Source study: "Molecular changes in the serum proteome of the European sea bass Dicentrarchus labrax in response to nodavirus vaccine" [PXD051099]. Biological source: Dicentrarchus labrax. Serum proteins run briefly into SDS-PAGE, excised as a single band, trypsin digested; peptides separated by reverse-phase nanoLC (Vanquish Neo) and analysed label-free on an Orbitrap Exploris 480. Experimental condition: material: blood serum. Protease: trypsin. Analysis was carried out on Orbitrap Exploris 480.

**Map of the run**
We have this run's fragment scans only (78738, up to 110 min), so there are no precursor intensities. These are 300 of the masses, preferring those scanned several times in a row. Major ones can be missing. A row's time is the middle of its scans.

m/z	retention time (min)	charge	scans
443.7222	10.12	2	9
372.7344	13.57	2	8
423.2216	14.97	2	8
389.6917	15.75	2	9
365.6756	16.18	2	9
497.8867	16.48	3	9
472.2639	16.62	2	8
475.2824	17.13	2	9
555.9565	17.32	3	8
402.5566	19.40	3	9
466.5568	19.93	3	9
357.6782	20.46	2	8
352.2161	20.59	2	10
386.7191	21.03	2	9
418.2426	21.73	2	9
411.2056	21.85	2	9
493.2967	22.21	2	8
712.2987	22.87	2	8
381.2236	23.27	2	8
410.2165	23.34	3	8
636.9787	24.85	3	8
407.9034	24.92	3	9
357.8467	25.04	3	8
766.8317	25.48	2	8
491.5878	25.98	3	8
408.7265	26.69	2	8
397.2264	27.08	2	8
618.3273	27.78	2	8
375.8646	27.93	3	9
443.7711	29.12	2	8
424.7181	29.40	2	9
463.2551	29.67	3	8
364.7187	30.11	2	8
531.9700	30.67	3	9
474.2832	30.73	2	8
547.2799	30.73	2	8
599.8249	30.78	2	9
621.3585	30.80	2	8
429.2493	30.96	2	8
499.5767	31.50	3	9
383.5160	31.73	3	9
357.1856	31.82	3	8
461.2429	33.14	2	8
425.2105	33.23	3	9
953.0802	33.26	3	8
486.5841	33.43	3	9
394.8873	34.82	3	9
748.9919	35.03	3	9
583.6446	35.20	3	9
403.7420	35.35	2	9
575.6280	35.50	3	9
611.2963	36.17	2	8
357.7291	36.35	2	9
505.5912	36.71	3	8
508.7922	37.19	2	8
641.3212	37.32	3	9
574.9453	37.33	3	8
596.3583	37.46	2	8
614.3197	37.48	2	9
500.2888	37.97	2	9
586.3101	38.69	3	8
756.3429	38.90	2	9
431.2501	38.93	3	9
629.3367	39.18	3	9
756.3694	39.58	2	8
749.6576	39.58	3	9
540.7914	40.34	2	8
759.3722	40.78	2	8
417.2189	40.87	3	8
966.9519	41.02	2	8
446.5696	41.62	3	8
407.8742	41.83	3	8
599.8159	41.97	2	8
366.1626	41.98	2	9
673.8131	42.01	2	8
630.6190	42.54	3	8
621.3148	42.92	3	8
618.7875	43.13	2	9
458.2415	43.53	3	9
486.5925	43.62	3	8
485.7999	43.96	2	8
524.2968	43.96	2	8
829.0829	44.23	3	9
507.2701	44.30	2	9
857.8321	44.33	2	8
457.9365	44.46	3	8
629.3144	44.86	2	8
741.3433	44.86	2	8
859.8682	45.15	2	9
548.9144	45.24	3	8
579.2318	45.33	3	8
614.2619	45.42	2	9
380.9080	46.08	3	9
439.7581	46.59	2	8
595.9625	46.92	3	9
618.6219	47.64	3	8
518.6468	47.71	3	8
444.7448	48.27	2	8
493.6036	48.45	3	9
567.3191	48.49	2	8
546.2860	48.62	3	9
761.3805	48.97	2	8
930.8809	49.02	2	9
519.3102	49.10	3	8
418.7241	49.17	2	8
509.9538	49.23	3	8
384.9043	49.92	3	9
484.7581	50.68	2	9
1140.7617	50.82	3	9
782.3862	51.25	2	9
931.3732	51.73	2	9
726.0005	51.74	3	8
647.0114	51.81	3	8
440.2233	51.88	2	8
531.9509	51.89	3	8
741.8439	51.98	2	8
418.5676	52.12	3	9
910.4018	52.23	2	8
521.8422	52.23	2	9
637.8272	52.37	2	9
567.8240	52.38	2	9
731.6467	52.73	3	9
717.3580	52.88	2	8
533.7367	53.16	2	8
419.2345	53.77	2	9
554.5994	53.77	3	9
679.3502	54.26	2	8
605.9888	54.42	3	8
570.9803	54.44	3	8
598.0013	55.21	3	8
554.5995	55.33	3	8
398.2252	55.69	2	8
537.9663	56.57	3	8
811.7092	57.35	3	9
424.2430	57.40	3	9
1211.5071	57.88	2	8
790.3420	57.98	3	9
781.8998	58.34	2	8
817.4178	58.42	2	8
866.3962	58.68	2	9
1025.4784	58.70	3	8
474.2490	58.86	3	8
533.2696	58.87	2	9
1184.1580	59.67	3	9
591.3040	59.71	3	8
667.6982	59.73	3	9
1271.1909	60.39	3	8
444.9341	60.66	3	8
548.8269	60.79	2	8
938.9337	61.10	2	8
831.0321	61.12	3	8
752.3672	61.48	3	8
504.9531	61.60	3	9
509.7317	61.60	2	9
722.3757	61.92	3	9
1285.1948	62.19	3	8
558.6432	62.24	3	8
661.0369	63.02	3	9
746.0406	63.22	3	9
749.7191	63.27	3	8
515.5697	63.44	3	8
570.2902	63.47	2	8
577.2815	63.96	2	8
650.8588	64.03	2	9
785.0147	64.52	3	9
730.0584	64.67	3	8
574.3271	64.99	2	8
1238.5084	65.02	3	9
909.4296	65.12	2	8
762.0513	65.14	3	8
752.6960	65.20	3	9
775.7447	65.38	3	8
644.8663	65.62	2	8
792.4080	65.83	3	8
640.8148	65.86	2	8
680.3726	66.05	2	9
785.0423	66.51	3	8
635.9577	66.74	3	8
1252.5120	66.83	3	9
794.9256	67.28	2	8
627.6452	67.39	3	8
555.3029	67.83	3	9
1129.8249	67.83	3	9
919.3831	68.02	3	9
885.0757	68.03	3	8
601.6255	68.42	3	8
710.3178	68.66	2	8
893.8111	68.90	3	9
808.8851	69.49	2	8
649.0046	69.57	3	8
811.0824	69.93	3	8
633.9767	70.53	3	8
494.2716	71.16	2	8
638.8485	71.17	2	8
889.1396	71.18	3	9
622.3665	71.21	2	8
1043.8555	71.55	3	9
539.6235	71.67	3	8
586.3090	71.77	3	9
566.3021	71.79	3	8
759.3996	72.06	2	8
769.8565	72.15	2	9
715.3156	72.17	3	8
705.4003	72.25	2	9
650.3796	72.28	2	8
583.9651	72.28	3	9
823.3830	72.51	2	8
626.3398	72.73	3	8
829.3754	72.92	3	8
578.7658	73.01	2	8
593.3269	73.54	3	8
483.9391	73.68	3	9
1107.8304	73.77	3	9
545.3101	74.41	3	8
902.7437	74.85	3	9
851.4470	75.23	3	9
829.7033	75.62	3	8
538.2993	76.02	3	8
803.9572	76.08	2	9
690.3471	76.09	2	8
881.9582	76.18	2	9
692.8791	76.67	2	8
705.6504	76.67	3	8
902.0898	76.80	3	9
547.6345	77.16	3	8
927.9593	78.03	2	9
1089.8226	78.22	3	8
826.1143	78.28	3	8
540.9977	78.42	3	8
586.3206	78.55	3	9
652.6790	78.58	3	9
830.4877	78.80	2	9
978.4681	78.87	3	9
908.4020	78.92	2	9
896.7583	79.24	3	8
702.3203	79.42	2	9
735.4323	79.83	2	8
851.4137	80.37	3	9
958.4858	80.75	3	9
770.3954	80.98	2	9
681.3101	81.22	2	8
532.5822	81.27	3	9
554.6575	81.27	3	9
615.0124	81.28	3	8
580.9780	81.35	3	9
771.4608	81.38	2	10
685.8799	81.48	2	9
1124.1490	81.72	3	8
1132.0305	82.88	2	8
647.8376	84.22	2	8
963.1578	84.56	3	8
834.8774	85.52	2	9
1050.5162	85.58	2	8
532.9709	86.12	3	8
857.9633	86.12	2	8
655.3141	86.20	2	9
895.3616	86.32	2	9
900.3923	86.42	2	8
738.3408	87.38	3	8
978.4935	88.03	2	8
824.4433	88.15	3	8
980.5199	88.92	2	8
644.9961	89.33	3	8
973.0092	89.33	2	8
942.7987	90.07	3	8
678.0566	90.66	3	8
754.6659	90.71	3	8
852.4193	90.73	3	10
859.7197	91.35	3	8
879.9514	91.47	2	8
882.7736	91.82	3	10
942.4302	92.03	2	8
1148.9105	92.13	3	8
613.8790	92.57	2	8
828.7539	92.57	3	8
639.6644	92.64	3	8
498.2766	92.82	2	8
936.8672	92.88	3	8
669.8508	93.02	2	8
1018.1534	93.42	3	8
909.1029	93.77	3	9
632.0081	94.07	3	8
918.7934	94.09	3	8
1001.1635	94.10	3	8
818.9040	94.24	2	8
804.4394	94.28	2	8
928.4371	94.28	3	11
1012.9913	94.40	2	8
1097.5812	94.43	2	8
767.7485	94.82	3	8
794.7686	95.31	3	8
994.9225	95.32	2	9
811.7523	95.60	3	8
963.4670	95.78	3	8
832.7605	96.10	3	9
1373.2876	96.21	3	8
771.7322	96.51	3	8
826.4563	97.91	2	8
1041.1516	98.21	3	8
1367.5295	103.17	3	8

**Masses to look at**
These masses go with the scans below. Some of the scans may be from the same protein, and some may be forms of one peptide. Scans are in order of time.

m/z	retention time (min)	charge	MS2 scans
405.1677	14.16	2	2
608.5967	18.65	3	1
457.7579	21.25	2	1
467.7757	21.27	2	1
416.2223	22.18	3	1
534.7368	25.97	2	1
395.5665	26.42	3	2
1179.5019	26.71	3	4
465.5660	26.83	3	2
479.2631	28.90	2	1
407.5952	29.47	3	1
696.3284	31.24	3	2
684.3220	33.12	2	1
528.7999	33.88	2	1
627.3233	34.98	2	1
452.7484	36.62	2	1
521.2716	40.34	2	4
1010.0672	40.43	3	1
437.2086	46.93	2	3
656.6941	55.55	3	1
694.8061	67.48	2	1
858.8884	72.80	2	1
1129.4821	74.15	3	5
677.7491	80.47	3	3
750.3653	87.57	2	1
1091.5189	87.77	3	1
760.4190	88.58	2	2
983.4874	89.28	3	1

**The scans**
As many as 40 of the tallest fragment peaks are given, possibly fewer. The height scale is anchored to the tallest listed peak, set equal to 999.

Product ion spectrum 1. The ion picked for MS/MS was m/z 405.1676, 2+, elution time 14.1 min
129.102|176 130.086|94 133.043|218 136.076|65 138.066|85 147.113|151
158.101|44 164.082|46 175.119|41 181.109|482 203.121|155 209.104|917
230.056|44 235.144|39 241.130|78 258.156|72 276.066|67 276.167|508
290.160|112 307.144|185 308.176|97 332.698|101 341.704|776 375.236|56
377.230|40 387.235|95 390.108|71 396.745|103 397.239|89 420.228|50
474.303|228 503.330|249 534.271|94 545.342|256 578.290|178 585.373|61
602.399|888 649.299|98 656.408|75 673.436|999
Labelled peaks: nothing assigned
Rank 1: no peptide assigned

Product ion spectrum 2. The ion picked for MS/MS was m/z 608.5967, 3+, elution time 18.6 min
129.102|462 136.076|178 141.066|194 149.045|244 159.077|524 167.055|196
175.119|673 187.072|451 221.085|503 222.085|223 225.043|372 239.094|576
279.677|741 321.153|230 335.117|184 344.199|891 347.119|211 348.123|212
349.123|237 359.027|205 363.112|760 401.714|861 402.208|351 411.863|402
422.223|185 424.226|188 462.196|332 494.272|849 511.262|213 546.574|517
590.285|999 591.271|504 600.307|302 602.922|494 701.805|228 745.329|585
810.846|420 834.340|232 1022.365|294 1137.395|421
Labelled peaks:
159.077 a2
175.119 y1
187.072 b2
279.677 y4++
344.199 y5++
348.123 int EMS
401.714 y6++
546.574 y13+++
602.922 p-NH3+++
701.805 y11-NH3++
745.329 y12-NH3++
810.846 y13-NH3++
1022.365 b9
1137.395 b10
Rank 1: GEMSADRC(+57.02)DDEIRNR (prob. 0.90)
From: Ribonuclease A-domain domain-containing protein (A0A8C4EP39)

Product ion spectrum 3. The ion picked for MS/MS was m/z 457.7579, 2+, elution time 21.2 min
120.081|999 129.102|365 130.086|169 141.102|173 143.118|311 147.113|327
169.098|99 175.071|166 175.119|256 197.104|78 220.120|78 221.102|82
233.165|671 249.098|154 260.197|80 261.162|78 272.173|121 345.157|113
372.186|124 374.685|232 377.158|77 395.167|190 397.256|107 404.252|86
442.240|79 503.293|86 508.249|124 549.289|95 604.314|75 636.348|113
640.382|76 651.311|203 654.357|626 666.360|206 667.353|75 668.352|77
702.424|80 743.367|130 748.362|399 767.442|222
Labelled peaks:
120.081 imm F
129.102 y1-H2O
130.086 y1-NH3
147.113 y1
233.165 a2
260.197 y2
261.162 b2
377.158 int EQH-H2O
395.167 int EQH
397.256 y3
508.249 int IEQH
636.348 y5-H2O
654.357 y5
767.442 y6
Rank 1: FIEQHIK (prob. 0.99)
From: Ribonuclease A-domain domain-containing protein (A0A8C4EP39)

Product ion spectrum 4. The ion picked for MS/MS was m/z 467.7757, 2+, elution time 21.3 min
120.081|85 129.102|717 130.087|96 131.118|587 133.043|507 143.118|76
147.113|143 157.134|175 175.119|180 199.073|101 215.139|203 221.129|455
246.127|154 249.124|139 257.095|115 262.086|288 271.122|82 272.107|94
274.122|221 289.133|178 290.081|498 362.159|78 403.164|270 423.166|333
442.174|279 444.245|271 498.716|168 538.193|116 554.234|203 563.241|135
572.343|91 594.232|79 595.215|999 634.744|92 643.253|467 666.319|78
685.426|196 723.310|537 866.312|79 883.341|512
Labelled peaks:
120.081 imm F
129.102 y1-H2O
130.087 y1-NH3
147.113 y1
221.129 a2
249.124 b2
444.245 y4
572.343 y5
685.426 y6
Rank 1: TFLKPAEK with an M+1 precursor (prob. 0.85)
From: Periostin (postnb, A0A8C4I9T9)

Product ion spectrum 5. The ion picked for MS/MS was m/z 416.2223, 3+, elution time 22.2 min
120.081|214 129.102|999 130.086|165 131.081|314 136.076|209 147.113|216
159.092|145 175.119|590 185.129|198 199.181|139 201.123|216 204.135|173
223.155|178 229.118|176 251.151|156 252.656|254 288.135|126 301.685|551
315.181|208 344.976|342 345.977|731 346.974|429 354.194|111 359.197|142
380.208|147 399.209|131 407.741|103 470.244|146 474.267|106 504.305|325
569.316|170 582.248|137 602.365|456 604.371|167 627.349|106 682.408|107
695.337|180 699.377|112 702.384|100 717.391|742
Labelled peaks:
131.081 a2
136.076 imm Y
175.119 y1
380.208 b7-H2O++
399.209 y3
470.244 y4
569.316 y5
682.408 y6
Rank 1: SAYDKIVAHSR (prob. 0.99)
From: Periostin (postnb, A0A8C4I9T9)

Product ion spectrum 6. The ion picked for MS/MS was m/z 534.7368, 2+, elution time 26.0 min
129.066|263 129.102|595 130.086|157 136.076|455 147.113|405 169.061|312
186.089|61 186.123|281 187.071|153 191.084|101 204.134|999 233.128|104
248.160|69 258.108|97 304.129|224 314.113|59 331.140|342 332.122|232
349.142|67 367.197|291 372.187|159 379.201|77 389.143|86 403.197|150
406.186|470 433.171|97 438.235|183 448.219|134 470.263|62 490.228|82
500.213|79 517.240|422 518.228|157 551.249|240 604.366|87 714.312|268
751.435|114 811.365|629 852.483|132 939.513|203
Labelled peaks:
129.066 b2
129.102 y1-H2O
130.086 y1-NH3
136.076 imm Y
147.113 y1
248.160 y2
258.108 b3
349.142 y6-NH3++
379.201 y3
406.186 y7++
433.171 int PYGD
490.228 a5
500.213 b5-H2O
518.228 b5
551.249 y5
714.312 y6
811.365 y7
Rank 1: AGEPYGDMTK (prob. 0.99)
From: Ribonuclease A-domain domain-containing protein (A0A8C4EP39)

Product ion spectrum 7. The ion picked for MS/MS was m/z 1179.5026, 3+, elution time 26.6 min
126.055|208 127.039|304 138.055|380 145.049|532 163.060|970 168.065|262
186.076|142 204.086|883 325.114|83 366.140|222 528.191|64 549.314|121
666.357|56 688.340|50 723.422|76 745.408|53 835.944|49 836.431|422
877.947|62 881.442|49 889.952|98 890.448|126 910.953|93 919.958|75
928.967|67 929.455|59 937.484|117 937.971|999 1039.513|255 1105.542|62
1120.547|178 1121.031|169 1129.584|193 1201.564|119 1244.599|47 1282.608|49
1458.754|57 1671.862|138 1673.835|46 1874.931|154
Labelled peaks: nothing assigned
Rank 1: unknown

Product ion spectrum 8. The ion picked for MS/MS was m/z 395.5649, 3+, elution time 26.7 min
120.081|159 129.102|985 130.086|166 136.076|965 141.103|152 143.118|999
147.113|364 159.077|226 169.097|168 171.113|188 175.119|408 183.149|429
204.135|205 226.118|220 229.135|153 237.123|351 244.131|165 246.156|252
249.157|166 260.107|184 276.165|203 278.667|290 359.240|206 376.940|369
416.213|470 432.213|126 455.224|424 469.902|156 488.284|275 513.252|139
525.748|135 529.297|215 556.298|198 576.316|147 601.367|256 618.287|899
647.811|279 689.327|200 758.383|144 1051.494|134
Labelled peaks:
129.102 y1-H2O
130.086 y1-NH3
147.113 y1
488.284 y5
601.367 y6
Rank 1: VKC(+57.02)PVLGNVAK (prob. 0.90)
From: complement subcomponent C1r (A0A8C4F8J9)

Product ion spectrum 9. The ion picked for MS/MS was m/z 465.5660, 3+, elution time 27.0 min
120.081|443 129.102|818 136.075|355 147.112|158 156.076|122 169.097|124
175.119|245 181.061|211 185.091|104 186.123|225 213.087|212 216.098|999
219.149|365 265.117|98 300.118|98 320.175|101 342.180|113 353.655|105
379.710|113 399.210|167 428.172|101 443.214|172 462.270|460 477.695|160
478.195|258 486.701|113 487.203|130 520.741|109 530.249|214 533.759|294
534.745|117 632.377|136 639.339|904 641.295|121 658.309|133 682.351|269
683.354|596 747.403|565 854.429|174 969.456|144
Labelled peaks:
175.119 y1
216.098 b2
300.118 int PDS
320.175 y5++
443.214 y3
533.759 y9++
639.339 y5
854.429 y7
969.456 y8
Rank 1: SQLPDSQPVMHR (prob. 0.99)
From: complement subcomponent C1r (A0A8C4F8J9)

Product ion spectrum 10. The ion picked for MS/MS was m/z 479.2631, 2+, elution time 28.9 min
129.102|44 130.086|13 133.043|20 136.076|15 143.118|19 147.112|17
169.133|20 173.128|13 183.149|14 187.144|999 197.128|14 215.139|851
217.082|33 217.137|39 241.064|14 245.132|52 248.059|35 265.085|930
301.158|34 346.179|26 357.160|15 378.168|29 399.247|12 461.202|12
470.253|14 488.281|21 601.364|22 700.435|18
Against scan 8, the neutral mass is about 227.16 Da lighter. The peaks in common include scan 8's y1, y5 and y6.
Labelled peaks:
129.102 y1-H2O
130.086 y1-NH3
133.043 a1
147.112 y1
357.160 b3
399.247 y8++
470.253 p-H2O++
488.281 y5
601.364 y6
700.435 y7
Rank 1: C(+57.02)PVLGNVAK (prob. 0.90)
From: complement subcomponent C1r (A0A8C4F8J9)

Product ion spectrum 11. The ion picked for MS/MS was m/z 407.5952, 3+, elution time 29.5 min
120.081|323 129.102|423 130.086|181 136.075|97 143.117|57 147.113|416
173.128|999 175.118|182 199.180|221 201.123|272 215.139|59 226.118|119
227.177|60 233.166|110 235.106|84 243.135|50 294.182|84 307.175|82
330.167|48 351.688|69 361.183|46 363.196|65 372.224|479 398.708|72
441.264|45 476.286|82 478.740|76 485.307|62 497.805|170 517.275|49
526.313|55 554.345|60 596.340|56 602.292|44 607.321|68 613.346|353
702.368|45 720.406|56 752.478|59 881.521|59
Labelled peaks:
129.102 y1-H2O
130.086 y1-NH3
147.113 y1
199.180 a2
227.177 b2
441.264 y7++
497.805 y8++
554.345 y9++
720.406 b6
752.478 y6
881.521 y7
Rank 1: IILENHILKK (prob. 0.99)
From: Periostin (postnb, A0A8C4I9T9)

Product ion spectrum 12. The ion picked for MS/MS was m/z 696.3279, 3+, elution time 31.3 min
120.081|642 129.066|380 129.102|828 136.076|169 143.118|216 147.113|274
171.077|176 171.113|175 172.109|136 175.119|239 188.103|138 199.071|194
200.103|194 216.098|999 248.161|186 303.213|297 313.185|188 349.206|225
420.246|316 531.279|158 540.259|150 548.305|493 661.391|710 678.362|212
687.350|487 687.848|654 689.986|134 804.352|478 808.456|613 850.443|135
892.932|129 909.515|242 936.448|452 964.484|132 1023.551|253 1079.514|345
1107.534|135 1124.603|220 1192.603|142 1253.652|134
Labelled peaks:
120.081 imm F
129.102 y1-H2O
147.113 y1
172.109 int QA-CO
188.103 a2
199.071 b2-NH3
200.103 int QA
216.098 b2
248.161 y2
313.185 int IQA
349.206 y3
420.246 y4
531.279 y5-NH3
548.305 y5
661.391 y6
808.456 y7
892.932 y15++
909.515 y8
936.448 y16++
1023.551 y9
1124.603 y10
1253.652 y11
Rank 1: TNSNEC(+57.02)KETNTFIQATTK (prob. 0.99)
From: Ribonuclease A-domain domain-containing protein (A0A8C4EP39)

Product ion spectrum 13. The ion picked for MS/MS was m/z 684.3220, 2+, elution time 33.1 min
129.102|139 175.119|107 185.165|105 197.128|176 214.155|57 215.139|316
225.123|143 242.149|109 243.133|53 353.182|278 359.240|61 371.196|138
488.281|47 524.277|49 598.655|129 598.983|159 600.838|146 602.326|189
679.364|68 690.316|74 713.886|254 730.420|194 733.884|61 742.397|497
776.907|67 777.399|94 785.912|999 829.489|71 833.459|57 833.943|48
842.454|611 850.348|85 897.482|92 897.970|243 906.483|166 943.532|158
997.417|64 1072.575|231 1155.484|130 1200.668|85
Labelled peaks:
175.119 y1
185.165 a2
690.316 y6
850.348 y7
997.417 y8
1155.484 y10
Rank 1: VLGTFC(+57.02)GQENSR (prob. 0.90)
From: complement subcomponent C1r (A0A8C4F8J9)

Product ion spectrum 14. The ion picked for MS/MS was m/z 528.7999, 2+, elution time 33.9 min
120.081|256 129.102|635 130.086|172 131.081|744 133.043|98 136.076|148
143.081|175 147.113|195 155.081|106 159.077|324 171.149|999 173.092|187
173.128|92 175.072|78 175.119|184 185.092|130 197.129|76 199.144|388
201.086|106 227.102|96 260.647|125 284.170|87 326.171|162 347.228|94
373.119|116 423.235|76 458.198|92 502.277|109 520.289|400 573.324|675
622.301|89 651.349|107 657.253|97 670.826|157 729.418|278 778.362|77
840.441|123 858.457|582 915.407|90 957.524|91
Labelled peaks:
129.102 y1-H2O
130.086 y1-NH3
147.113 y1
171.149 a2
197.129 int VP
199.144 b2
227.102 int PE
326.171 int VPE
347.228 y3
520.289 p-NH3++
573.324 y5
729.418 y7
840.441 y8-H2O
858.457 y8
957.524 y9
Rank 1: VVEGVPEVTK (prob. 0.99)
From: Periostin (postnb, A0A8C4I9T9)

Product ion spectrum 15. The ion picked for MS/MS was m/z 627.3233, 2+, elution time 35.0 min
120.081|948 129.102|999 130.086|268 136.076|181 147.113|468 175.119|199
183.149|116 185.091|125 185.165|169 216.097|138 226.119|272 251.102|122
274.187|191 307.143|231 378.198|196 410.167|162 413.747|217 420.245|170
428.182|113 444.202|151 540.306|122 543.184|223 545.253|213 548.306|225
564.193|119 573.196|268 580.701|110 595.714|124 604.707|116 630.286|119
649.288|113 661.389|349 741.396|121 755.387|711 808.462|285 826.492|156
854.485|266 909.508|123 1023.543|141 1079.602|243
Against scan 12, this peptide measures about 833.33 Da lighter. Recurring here: scan 12's y1, y4, y5, y6, y7, y8 and y9.
Labelled peaks:
120.081 imm F
129.102 y1-H2O
130.086 y1-NH3
147.113 y1
420.245 y4
428.182 b4-H2O
548.306 y5
661.389 y6
808.462 y7
909.508 y8
1023.543 y9
Rank 1: ETNTFIQATTK (prob. 0.99)
From: Ribonuclease A-domain domain-containing protein (A0A8C4EP39)

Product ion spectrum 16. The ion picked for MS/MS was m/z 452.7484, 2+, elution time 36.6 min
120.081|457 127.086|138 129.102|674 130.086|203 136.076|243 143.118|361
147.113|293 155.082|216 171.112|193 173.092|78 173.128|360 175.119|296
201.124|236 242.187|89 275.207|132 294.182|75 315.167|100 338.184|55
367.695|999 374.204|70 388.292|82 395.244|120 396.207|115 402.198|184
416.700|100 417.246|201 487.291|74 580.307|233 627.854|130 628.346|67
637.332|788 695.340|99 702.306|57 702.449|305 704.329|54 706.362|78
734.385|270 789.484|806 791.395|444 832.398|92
Labelled peaks:
127.086 int GP-CO
136.076 imm Y
143.118 a2
155.082 int GP
171.112 b2
175.119 y1
367.695 y6++
396.207 y7++
417.246 y3
580.307 y4
637.332 y5
734.385 y6
791.395 y7
Rank 1: LGPGYLER (prob. 0.99)
From: a variant or close relative of Periostin (postnb, A0A8C4I9T9)

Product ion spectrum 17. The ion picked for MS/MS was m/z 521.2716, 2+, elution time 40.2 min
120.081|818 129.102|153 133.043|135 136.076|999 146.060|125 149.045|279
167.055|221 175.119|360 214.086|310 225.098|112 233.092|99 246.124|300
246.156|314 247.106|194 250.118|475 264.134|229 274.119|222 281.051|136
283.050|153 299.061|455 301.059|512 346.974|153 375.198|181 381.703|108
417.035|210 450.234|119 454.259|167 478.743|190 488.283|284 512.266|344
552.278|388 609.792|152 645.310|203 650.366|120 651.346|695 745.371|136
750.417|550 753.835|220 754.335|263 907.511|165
Labelled peaks:
136.076 imm Y
175.119 y1
246.156 y2
512.266 p-H2O++
650.366 y5
Rank 1: YEVYQLAR (prob. 0.90)
From: L-seryl-tRNA(Sec) kinase (PSTK, E6ZHL1)

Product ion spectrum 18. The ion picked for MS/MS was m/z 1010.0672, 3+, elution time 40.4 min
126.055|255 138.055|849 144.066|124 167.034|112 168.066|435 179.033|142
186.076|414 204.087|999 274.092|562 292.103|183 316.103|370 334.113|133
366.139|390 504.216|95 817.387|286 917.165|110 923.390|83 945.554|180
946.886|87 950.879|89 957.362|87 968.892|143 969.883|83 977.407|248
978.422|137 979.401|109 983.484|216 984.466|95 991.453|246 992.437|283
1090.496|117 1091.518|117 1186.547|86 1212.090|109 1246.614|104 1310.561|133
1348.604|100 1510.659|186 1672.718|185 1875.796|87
Labelled peaks: nothing assigned
Rank 1: unassigned

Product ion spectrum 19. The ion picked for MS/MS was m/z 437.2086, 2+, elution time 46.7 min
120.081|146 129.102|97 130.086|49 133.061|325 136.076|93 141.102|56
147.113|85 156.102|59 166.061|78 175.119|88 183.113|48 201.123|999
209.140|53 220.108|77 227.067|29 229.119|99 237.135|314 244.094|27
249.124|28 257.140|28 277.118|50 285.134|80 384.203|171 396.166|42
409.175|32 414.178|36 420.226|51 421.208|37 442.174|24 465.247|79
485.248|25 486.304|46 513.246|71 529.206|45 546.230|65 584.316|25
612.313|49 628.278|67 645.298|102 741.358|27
Labelled peaks:
120.081 imm F
133.061 y1
201.123 a2
209.140 int VH-CO
229.119 b2
237.135 int VH
244.094 y2-H2O
249.124 int FE-CO
257.140 int HF-CO
277.118 int FE
285.134 int HF
384.203 int VHF
396.166 int HFE-H2O
409.175 y3
414.178 int HFE
465.247 b4
513.246 int VHFE
529.206 y4-NH3
546.230 y4
584.316 a5
612.313 b5
628.278 y5-NH3
645.298 y5
741.358 b6
Rank 1: DIVHFEN (prob. 0.95)
From: Ribonuclease A-domain domain-containing protein (A0A8C4EP39)

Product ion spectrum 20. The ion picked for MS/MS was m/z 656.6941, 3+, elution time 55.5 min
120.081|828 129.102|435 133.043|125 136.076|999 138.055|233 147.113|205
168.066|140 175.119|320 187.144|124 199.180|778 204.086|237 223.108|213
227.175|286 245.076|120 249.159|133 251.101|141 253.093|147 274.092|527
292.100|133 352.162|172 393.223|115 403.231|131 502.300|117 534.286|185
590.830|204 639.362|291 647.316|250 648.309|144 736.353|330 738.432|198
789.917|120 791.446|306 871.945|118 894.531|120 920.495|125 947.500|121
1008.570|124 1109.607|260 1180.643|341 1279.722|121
Labelled peaks:
136.076 imm Y
175.119 y1
199.180 a2
227.175 b2
393.223 int GVVH
403.231 y3
502.300 y4
590.830 y11++
639.362 y5
738.432 y6
789.917 y15++
894.531 y8
1008.570 y9
1109.607 y10
1180.643 y11
1279.722 y12
Rank 1: IIYGNQVATNGVVHVIDR (prob. 0.99)
From: Periostin (postnb, A0A8C4I9T9)

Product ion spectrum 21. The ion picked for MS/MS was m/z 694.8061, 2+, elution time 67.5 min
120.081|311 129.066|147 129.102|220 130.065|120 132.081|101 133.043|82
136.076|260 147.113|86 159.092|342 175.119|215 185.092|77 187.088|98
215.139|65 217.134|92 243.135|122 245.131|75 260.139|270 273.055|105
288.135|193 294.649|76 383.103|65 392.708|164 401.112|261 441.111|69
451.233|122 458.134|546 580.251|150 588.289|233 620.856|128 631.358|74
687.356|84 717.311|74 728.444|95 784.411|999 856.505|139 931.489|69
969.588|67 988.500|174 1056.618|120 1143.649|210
Labelled peaks:
120.081 imm F
175.119 y1
217.134 int FP-CO
245.131 int FP
273.055 b2
383.103 b3-H2O
392.708 y6++
401.112 b3
441.111 b4-NH3
451.233 y3
458.134 b4
588.289 y4
687.356 y5
784.411 y6
988.500 y8
Rank 1: C(+39.99)EQGFPVHFER (prob. 0.75)
From: Ribonuclease A-domain domain-containing protein (A0A8C4EP39), if the peptide is right

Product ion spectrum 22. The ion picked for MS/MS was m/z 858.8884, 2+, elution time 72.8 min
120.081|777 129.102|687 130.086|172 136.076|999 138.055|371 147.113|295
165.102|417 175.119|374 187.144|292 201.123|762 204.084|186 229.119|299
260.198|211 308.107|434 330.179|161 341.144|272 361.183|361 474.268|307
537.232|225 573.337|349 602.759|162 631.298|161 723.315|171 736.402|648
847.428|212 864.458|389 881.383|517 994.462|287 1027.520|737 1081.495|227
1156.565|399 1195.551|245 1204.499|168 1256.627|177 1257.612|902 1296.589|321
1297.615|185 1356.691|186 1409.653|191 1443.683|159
Labelled peaks:
120.081 imm F
129.102 y1-H2O
130.086 y1-NH3
147.113 y1
308.107 b2
537.232 y4
723.315 b6
881.383 y7
994.462 b9
1081.495 y9
1195.551 y10
1296.589 y11
1409.653 y12
Rank 1: FC(+57.02)LTNSIGTWC(+57.02)ETK (prob. 0.99)
From: receptor protein-tyrosine kinase (FLT3, E6ZIS2)

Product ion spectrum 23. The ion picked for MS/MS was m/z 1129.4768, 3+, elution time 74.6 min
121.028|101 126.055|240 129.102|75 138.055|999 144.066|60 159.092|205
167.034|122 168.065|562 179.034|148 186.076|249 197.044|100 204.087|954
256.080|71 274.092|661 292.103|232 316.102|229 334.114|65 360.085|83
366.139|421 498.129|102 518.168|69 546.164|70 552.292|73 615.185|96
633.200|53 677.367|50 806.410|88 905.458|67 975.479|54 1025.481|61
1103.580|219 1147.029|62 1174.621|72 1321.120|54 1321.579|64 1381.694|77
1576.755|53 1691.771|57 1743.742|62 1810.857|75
Labelled peaks: nothing assigned
Rank 1: unassigned

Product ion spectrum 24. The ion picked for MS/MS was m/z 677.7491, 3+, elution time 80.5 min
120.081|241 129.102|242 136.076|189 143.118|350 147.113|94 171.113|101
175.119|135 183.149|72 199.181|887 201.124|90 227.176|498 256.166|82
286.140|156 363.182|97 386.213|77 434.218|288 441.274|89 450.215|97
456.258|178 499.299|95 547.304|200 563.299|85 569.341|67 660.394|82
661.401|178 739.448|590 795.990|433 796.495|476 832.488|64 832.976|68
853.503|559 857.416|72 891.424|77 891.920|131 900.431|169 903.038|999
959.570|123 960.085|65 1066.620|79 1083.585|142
Labelled peaks:
143.118 int LG-CO
171.113 int LG
175.119 y1
199.181 a2
201.124 int TV
227.176 b2
256.166 int GVV
286.140 int DLG
441.274 b4
456.258 y4
569.341 y5
661.401 y12++
739.448 y14++
795.990 y15++
796.495 y15++ isotope
853.503 y16++
903.038 y17++
959.570 y18++
1066.620 y10
Rank 1: LIVDLGVVRPTVTVLPPSR (prob. 0.99)
From: Ig-like domain-containing protein (A0A8P4GHD9)

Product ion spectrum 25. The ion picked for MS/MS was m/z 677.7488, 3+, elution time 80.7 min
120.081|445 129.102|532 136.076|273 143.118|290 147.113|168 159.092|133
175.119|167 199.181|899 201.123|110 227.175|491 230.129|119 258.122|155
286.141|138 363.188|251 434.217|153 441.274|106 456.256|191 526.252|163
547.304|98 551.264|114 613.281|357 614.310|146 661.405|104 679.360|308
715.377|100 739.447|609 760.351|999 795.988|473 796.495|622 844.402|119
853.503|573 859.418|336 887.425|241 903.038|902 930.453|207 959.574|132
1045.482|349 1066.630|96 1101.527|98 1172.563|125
Same precursor as scan 24 and at about the same time. The peaks in common include scan 24's y4, y10, y12++, y14++, y15++, y16++, y17++ and y18++.
Labelled peaks:
175.119 y1
199.181 a2
227.175 b2
286.141 int DLG
441.274 b4
456.256 y4
661.405 y12++
739.447 y14++
795.988 y15++
796.495 y15++ isotope
853.503 y16++
903.038 y17++
959.574 y18++
1066.630 y10
Rank 1: LIVDLGVVRPTVTVLPPSR (prob. 0.99)
From: Ig-like domain-containing protein (A0A8P4GHD9)

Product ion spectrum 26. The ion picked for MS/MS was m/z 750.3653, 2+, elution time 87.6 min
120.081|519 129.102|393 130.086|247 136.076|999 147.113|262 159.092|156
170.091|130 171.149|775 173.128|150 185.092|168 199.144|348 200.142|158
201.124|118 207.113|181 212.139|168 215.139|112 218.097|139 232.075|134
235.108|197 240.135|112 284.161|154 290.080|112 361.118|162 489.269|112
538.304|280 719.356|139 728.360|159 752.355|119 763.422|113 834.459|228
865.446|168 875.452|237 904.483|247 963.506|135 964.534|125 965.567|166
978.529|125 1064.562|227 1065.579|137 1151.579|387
Labelled peaks:
120.081 imm F
129.102 y1-H2O
130.086 y1-NH3
147.113 y1
218.097 a2
752.355 y7
865.446 y8
978.529 y9
Rank 1: NMFEILTENGGFK (prob. 0.90)
From: Periostin (postnb, A0A8C4I9T9)
Apparently also in the isolation window: FSISTEASLDSTLK (2+), giving b2 235.108, y7 763.422, y8 834.459, y9 963.506, y11 1151.579

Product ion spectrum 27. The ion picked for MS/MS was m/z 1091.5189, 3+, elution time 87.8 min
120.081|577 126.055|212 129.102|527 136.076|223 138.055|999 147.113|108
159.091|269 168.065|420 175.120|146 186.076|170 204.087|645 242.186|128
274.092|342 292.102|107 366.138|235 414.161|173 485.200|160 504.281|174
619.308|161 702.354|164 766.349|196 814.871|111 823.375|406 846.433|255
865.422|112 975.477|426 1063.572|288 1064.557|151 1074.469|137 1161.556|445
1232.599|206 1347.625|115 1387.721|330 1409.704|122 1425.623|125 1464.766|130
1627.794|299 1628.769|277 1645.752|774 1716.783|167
Labelled peaks:
120.081 imm F
136.076 imm Y
159.091 imm W
175.120 y1
242.186 b2
414.161 int PSND
485.200 int PSNDA
504.281 y4
619.308 y5
766.349 y13-NH3++
814.871 y14-NH3++
823.375 y14++
846.433 y7
975.477 y8
1232.599 y10
1347.625 y11
1409.704 b13
1627.794 b15
1645.752 y14
1716.783 y15
Rank 1: LKPEIEGSGSYTFFAPSNDAWENLDETVR (prob. 0.90)
From: Periostin (postnb, A0A8C4I9T9)

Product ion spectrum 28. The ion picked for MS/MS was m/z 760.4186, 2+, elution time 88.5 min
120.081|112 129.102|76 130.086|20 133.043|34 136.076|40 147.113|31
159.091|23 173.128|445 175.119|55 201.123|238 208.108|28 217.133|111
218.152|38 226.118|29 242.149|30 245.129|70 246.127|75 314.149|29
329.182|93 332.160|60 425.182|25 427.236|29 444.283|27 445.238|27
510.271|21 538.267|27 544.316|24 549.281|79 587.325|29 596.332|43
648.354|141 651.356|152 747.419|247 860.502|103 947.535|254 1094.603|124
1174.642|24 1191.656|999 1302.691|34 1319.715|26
Labelled peaks:
120.081 imm F
133.043 imm C(cam)
173.128 a2
175.119 y1
201.123 b2
217.133 int PF-CO
226.118 int QP
242.149 int LQ
245.129 int PF
314.149 int PFS-H2O
329.182 b3
332.160 int PFS
544.316 int PFSIV
549.281 y4
587.325 y10-H2O++
596.332 y10++
648.354 y5
651.356 y11-H2O++
747.419 y6
860.502 y7
947.535 y8
1094.603 y9
1191.656 y10
1302.691 y11-NH3
1319.715 y11
Rank 1: SLQPFSIVVC(+57.02)TLR (prob. 0.99)
From: Ribonuclease A-domain domain-containing protein (A0A8C4EP39)

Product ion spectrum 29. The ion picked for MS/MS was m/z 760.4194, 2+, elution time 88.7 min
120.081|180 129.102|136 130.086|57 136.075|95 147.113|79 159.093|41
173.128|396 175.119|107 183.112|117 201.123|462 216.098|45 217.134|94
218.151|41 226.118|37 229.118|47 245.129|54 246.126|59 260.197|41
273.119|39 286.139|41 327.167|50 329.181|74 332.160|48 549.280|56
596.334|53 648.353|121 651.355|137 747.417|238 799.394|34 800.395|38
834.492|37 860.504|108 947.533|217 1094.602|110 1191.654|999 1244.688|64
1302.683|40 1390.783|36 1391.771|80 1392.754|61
Same precursor as scan 28 and at about the same time. Recurring here: scan 28's y4, y5, y6, y7, y8, y9, y10 and y10++.
Labelled peaks:
120.081 imm F
173.128 a2
175.119 y1
183.112 b2-H2O
201.123 b2
217.134 int PF-CO
226.118 int QP
245.129 int PF
329.181 b3
332.160 int PFS
549.280 y4
596.334 y10++
648.353 y5
651.355 y11-H2O++
747.417 y6
860.504 y7
947.533 y8
1094.602 y9
1191.654 y10
1302.683 y11-NH3
Rank 1: SLQPFSIVVC(+57.02)TLR (prob. 0.99)
From: Ribonuclease A-domain domain-containing protein (A0A8C4EP39)

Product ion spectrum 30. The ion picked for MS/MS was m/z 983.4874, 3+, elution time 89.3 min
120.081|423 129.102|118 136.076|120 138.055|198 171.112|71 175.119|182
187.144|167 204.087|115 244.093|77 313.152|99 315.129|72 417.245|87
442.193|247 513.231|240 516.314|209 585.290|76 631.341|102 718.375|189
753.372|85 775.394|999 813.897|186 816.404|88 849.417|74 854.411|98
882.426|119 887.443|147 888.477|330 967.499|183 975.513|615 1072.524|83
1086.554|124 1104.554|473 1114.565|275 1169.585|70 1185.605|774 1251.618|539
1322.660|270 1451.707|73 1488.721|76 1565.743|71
Labelled peaks:
120.081 imm F
136.076 imm Y
171.112 b2
175.119 y1
244.093 int NE
313.152 int PTN
315.129 int NEA
417.245 y3
442.193 int PTNE
513.231 int PTNEA
516.314 y4
631.341 y5
718.375 y6
753.372 b7
775.394 y7
813.897 b15++
849.417 b16++
854.411 b8
882.426 y16++
888.477 y8
967.499 b9
975.513 y9
1086.554 y10-H2O
1104.554 y10
1114.565 b10
1185.605 b11
1251.618 y11
1322.660 y12
1451.707 y13
1565.743 y14
Rank 1: LGQPGHYTLFAPTNEAFESLGSDVLER (prob. 0.99)
From: Periostin (postnb, A0A8C4I9T9)

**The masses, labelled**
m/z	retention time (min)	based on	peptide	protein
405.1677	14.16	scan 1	no label	-
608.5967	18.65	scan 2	GEMSADRC(+57.02)DDEIRNR	Ribonuclease A-domain domain-containing protein (A0A8C4EP39)
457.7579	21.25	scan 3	FIEQHIK	Ribonuclease A-domain domain-containing protein (A0A8C4EP39)
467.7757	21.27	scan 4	TFLKPAEK with an M+1 precursor	postnb
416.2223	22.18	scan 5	SAYDKIVAHSR	postnb
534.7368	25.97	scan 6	AGEPYGDMTK	Ribonuclease A-domain domain-containing protein (A0A8C4EP39)
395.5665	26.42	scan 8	VKC(+57.02)PVLGNVAK	complement subcomponent C1r (A0A8C4F8J9)
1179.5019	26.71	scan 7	no label	-
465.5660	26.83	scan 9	SQLPDSQPVMHR	complement subcomponent C1r (A0A8C4F8J9)
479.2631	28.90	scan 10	C(+57.02)PVLGNVAK	complement subcomponent C1r (A0A8C4F8J9)
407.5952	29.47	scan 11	IILENHILKK	postnb
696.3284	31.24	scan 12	TNSNEC(+57.02)KETNTFIQATTK	Ribonuclease A-domain domain-containing protein (A0A8C4EP39)
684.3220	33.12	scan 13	VLGTFC(+57.02)GQENSR	complement subcomponent C1r (A0A8C4F8J9)
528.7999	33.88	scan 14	VVEGVPEVTK	postnb
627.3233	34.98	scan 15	ETNTFIQATTK	Ribonuclease A-domain domain-containing protein (A0A8C4EP39)
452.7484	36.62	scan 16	LGPGYLER	a variant or close relative of postnb
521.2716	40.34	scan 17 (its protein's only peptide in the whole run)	YEVYQLAR	PSTK (rests on one peptide)
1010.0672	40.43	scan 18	no label	-
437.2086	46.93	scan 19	DIVHFEN	Ribonuclease A-domain domain-containing protein (A0A8C4EP39)
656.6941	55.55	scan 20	IIYGNQVATNGVVHVIDR	postnb
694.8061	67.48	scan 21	C(+39.99)EQGFPVHFER (uncertain)	Ribonuclease A-domain domain-containing protein (A0A8C4EP39), if the peptide is right
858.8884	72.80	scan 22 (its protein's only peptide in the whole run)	FC(+57.02)LTNSIGTWC(+57.02)ETK	FLT3 (rests on one peptide)
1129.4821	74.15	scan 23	no label	-
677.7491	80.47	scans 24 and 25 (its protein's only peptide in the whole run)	LIVDLGVVRPTVTVLPPSR	Ig-like domain-containing protein (A0A8P4GHD9) (rests on one peptide)
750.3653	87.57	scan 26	NMFEILTENGGFK	postnb
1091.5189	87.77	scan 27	LKPEIEGSGSYTFFAPSNDAWENLDETVR	postnb
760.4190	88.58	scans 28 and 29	SLQPFSIVVC(+57.02)TLR	Ribonuclease A-domain domain-containing protein (A0A8C4EP39)
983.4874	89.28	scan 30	LGQPGHYTLFAPTNEAFESLGSDVLER	postnb

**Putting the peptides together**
- Scans 2, 3, 6, 12, 15, 19, 28 and 29: 7 peptides of Ribonuclease A-domain domain-containing protein (A0A8C4EP39). These scans cover residues 29-50, 55-72, 81-103 and 138-144 of its 144 residues. Scan 21 may belong here too.
- Scans 4, 5, 11, 14, 16, 20, 26, 27 and 30: 9 peptides of Periostin (postnb, A0A8C4I9T9) or of its close relatives.
- Scans 8, 9, 10 and 13: 4 peptides of complement subcomponent C1r (A0A8C4F8J9). These scans cover residues 17-28, 85-96 and 286-296 of its 680 residues.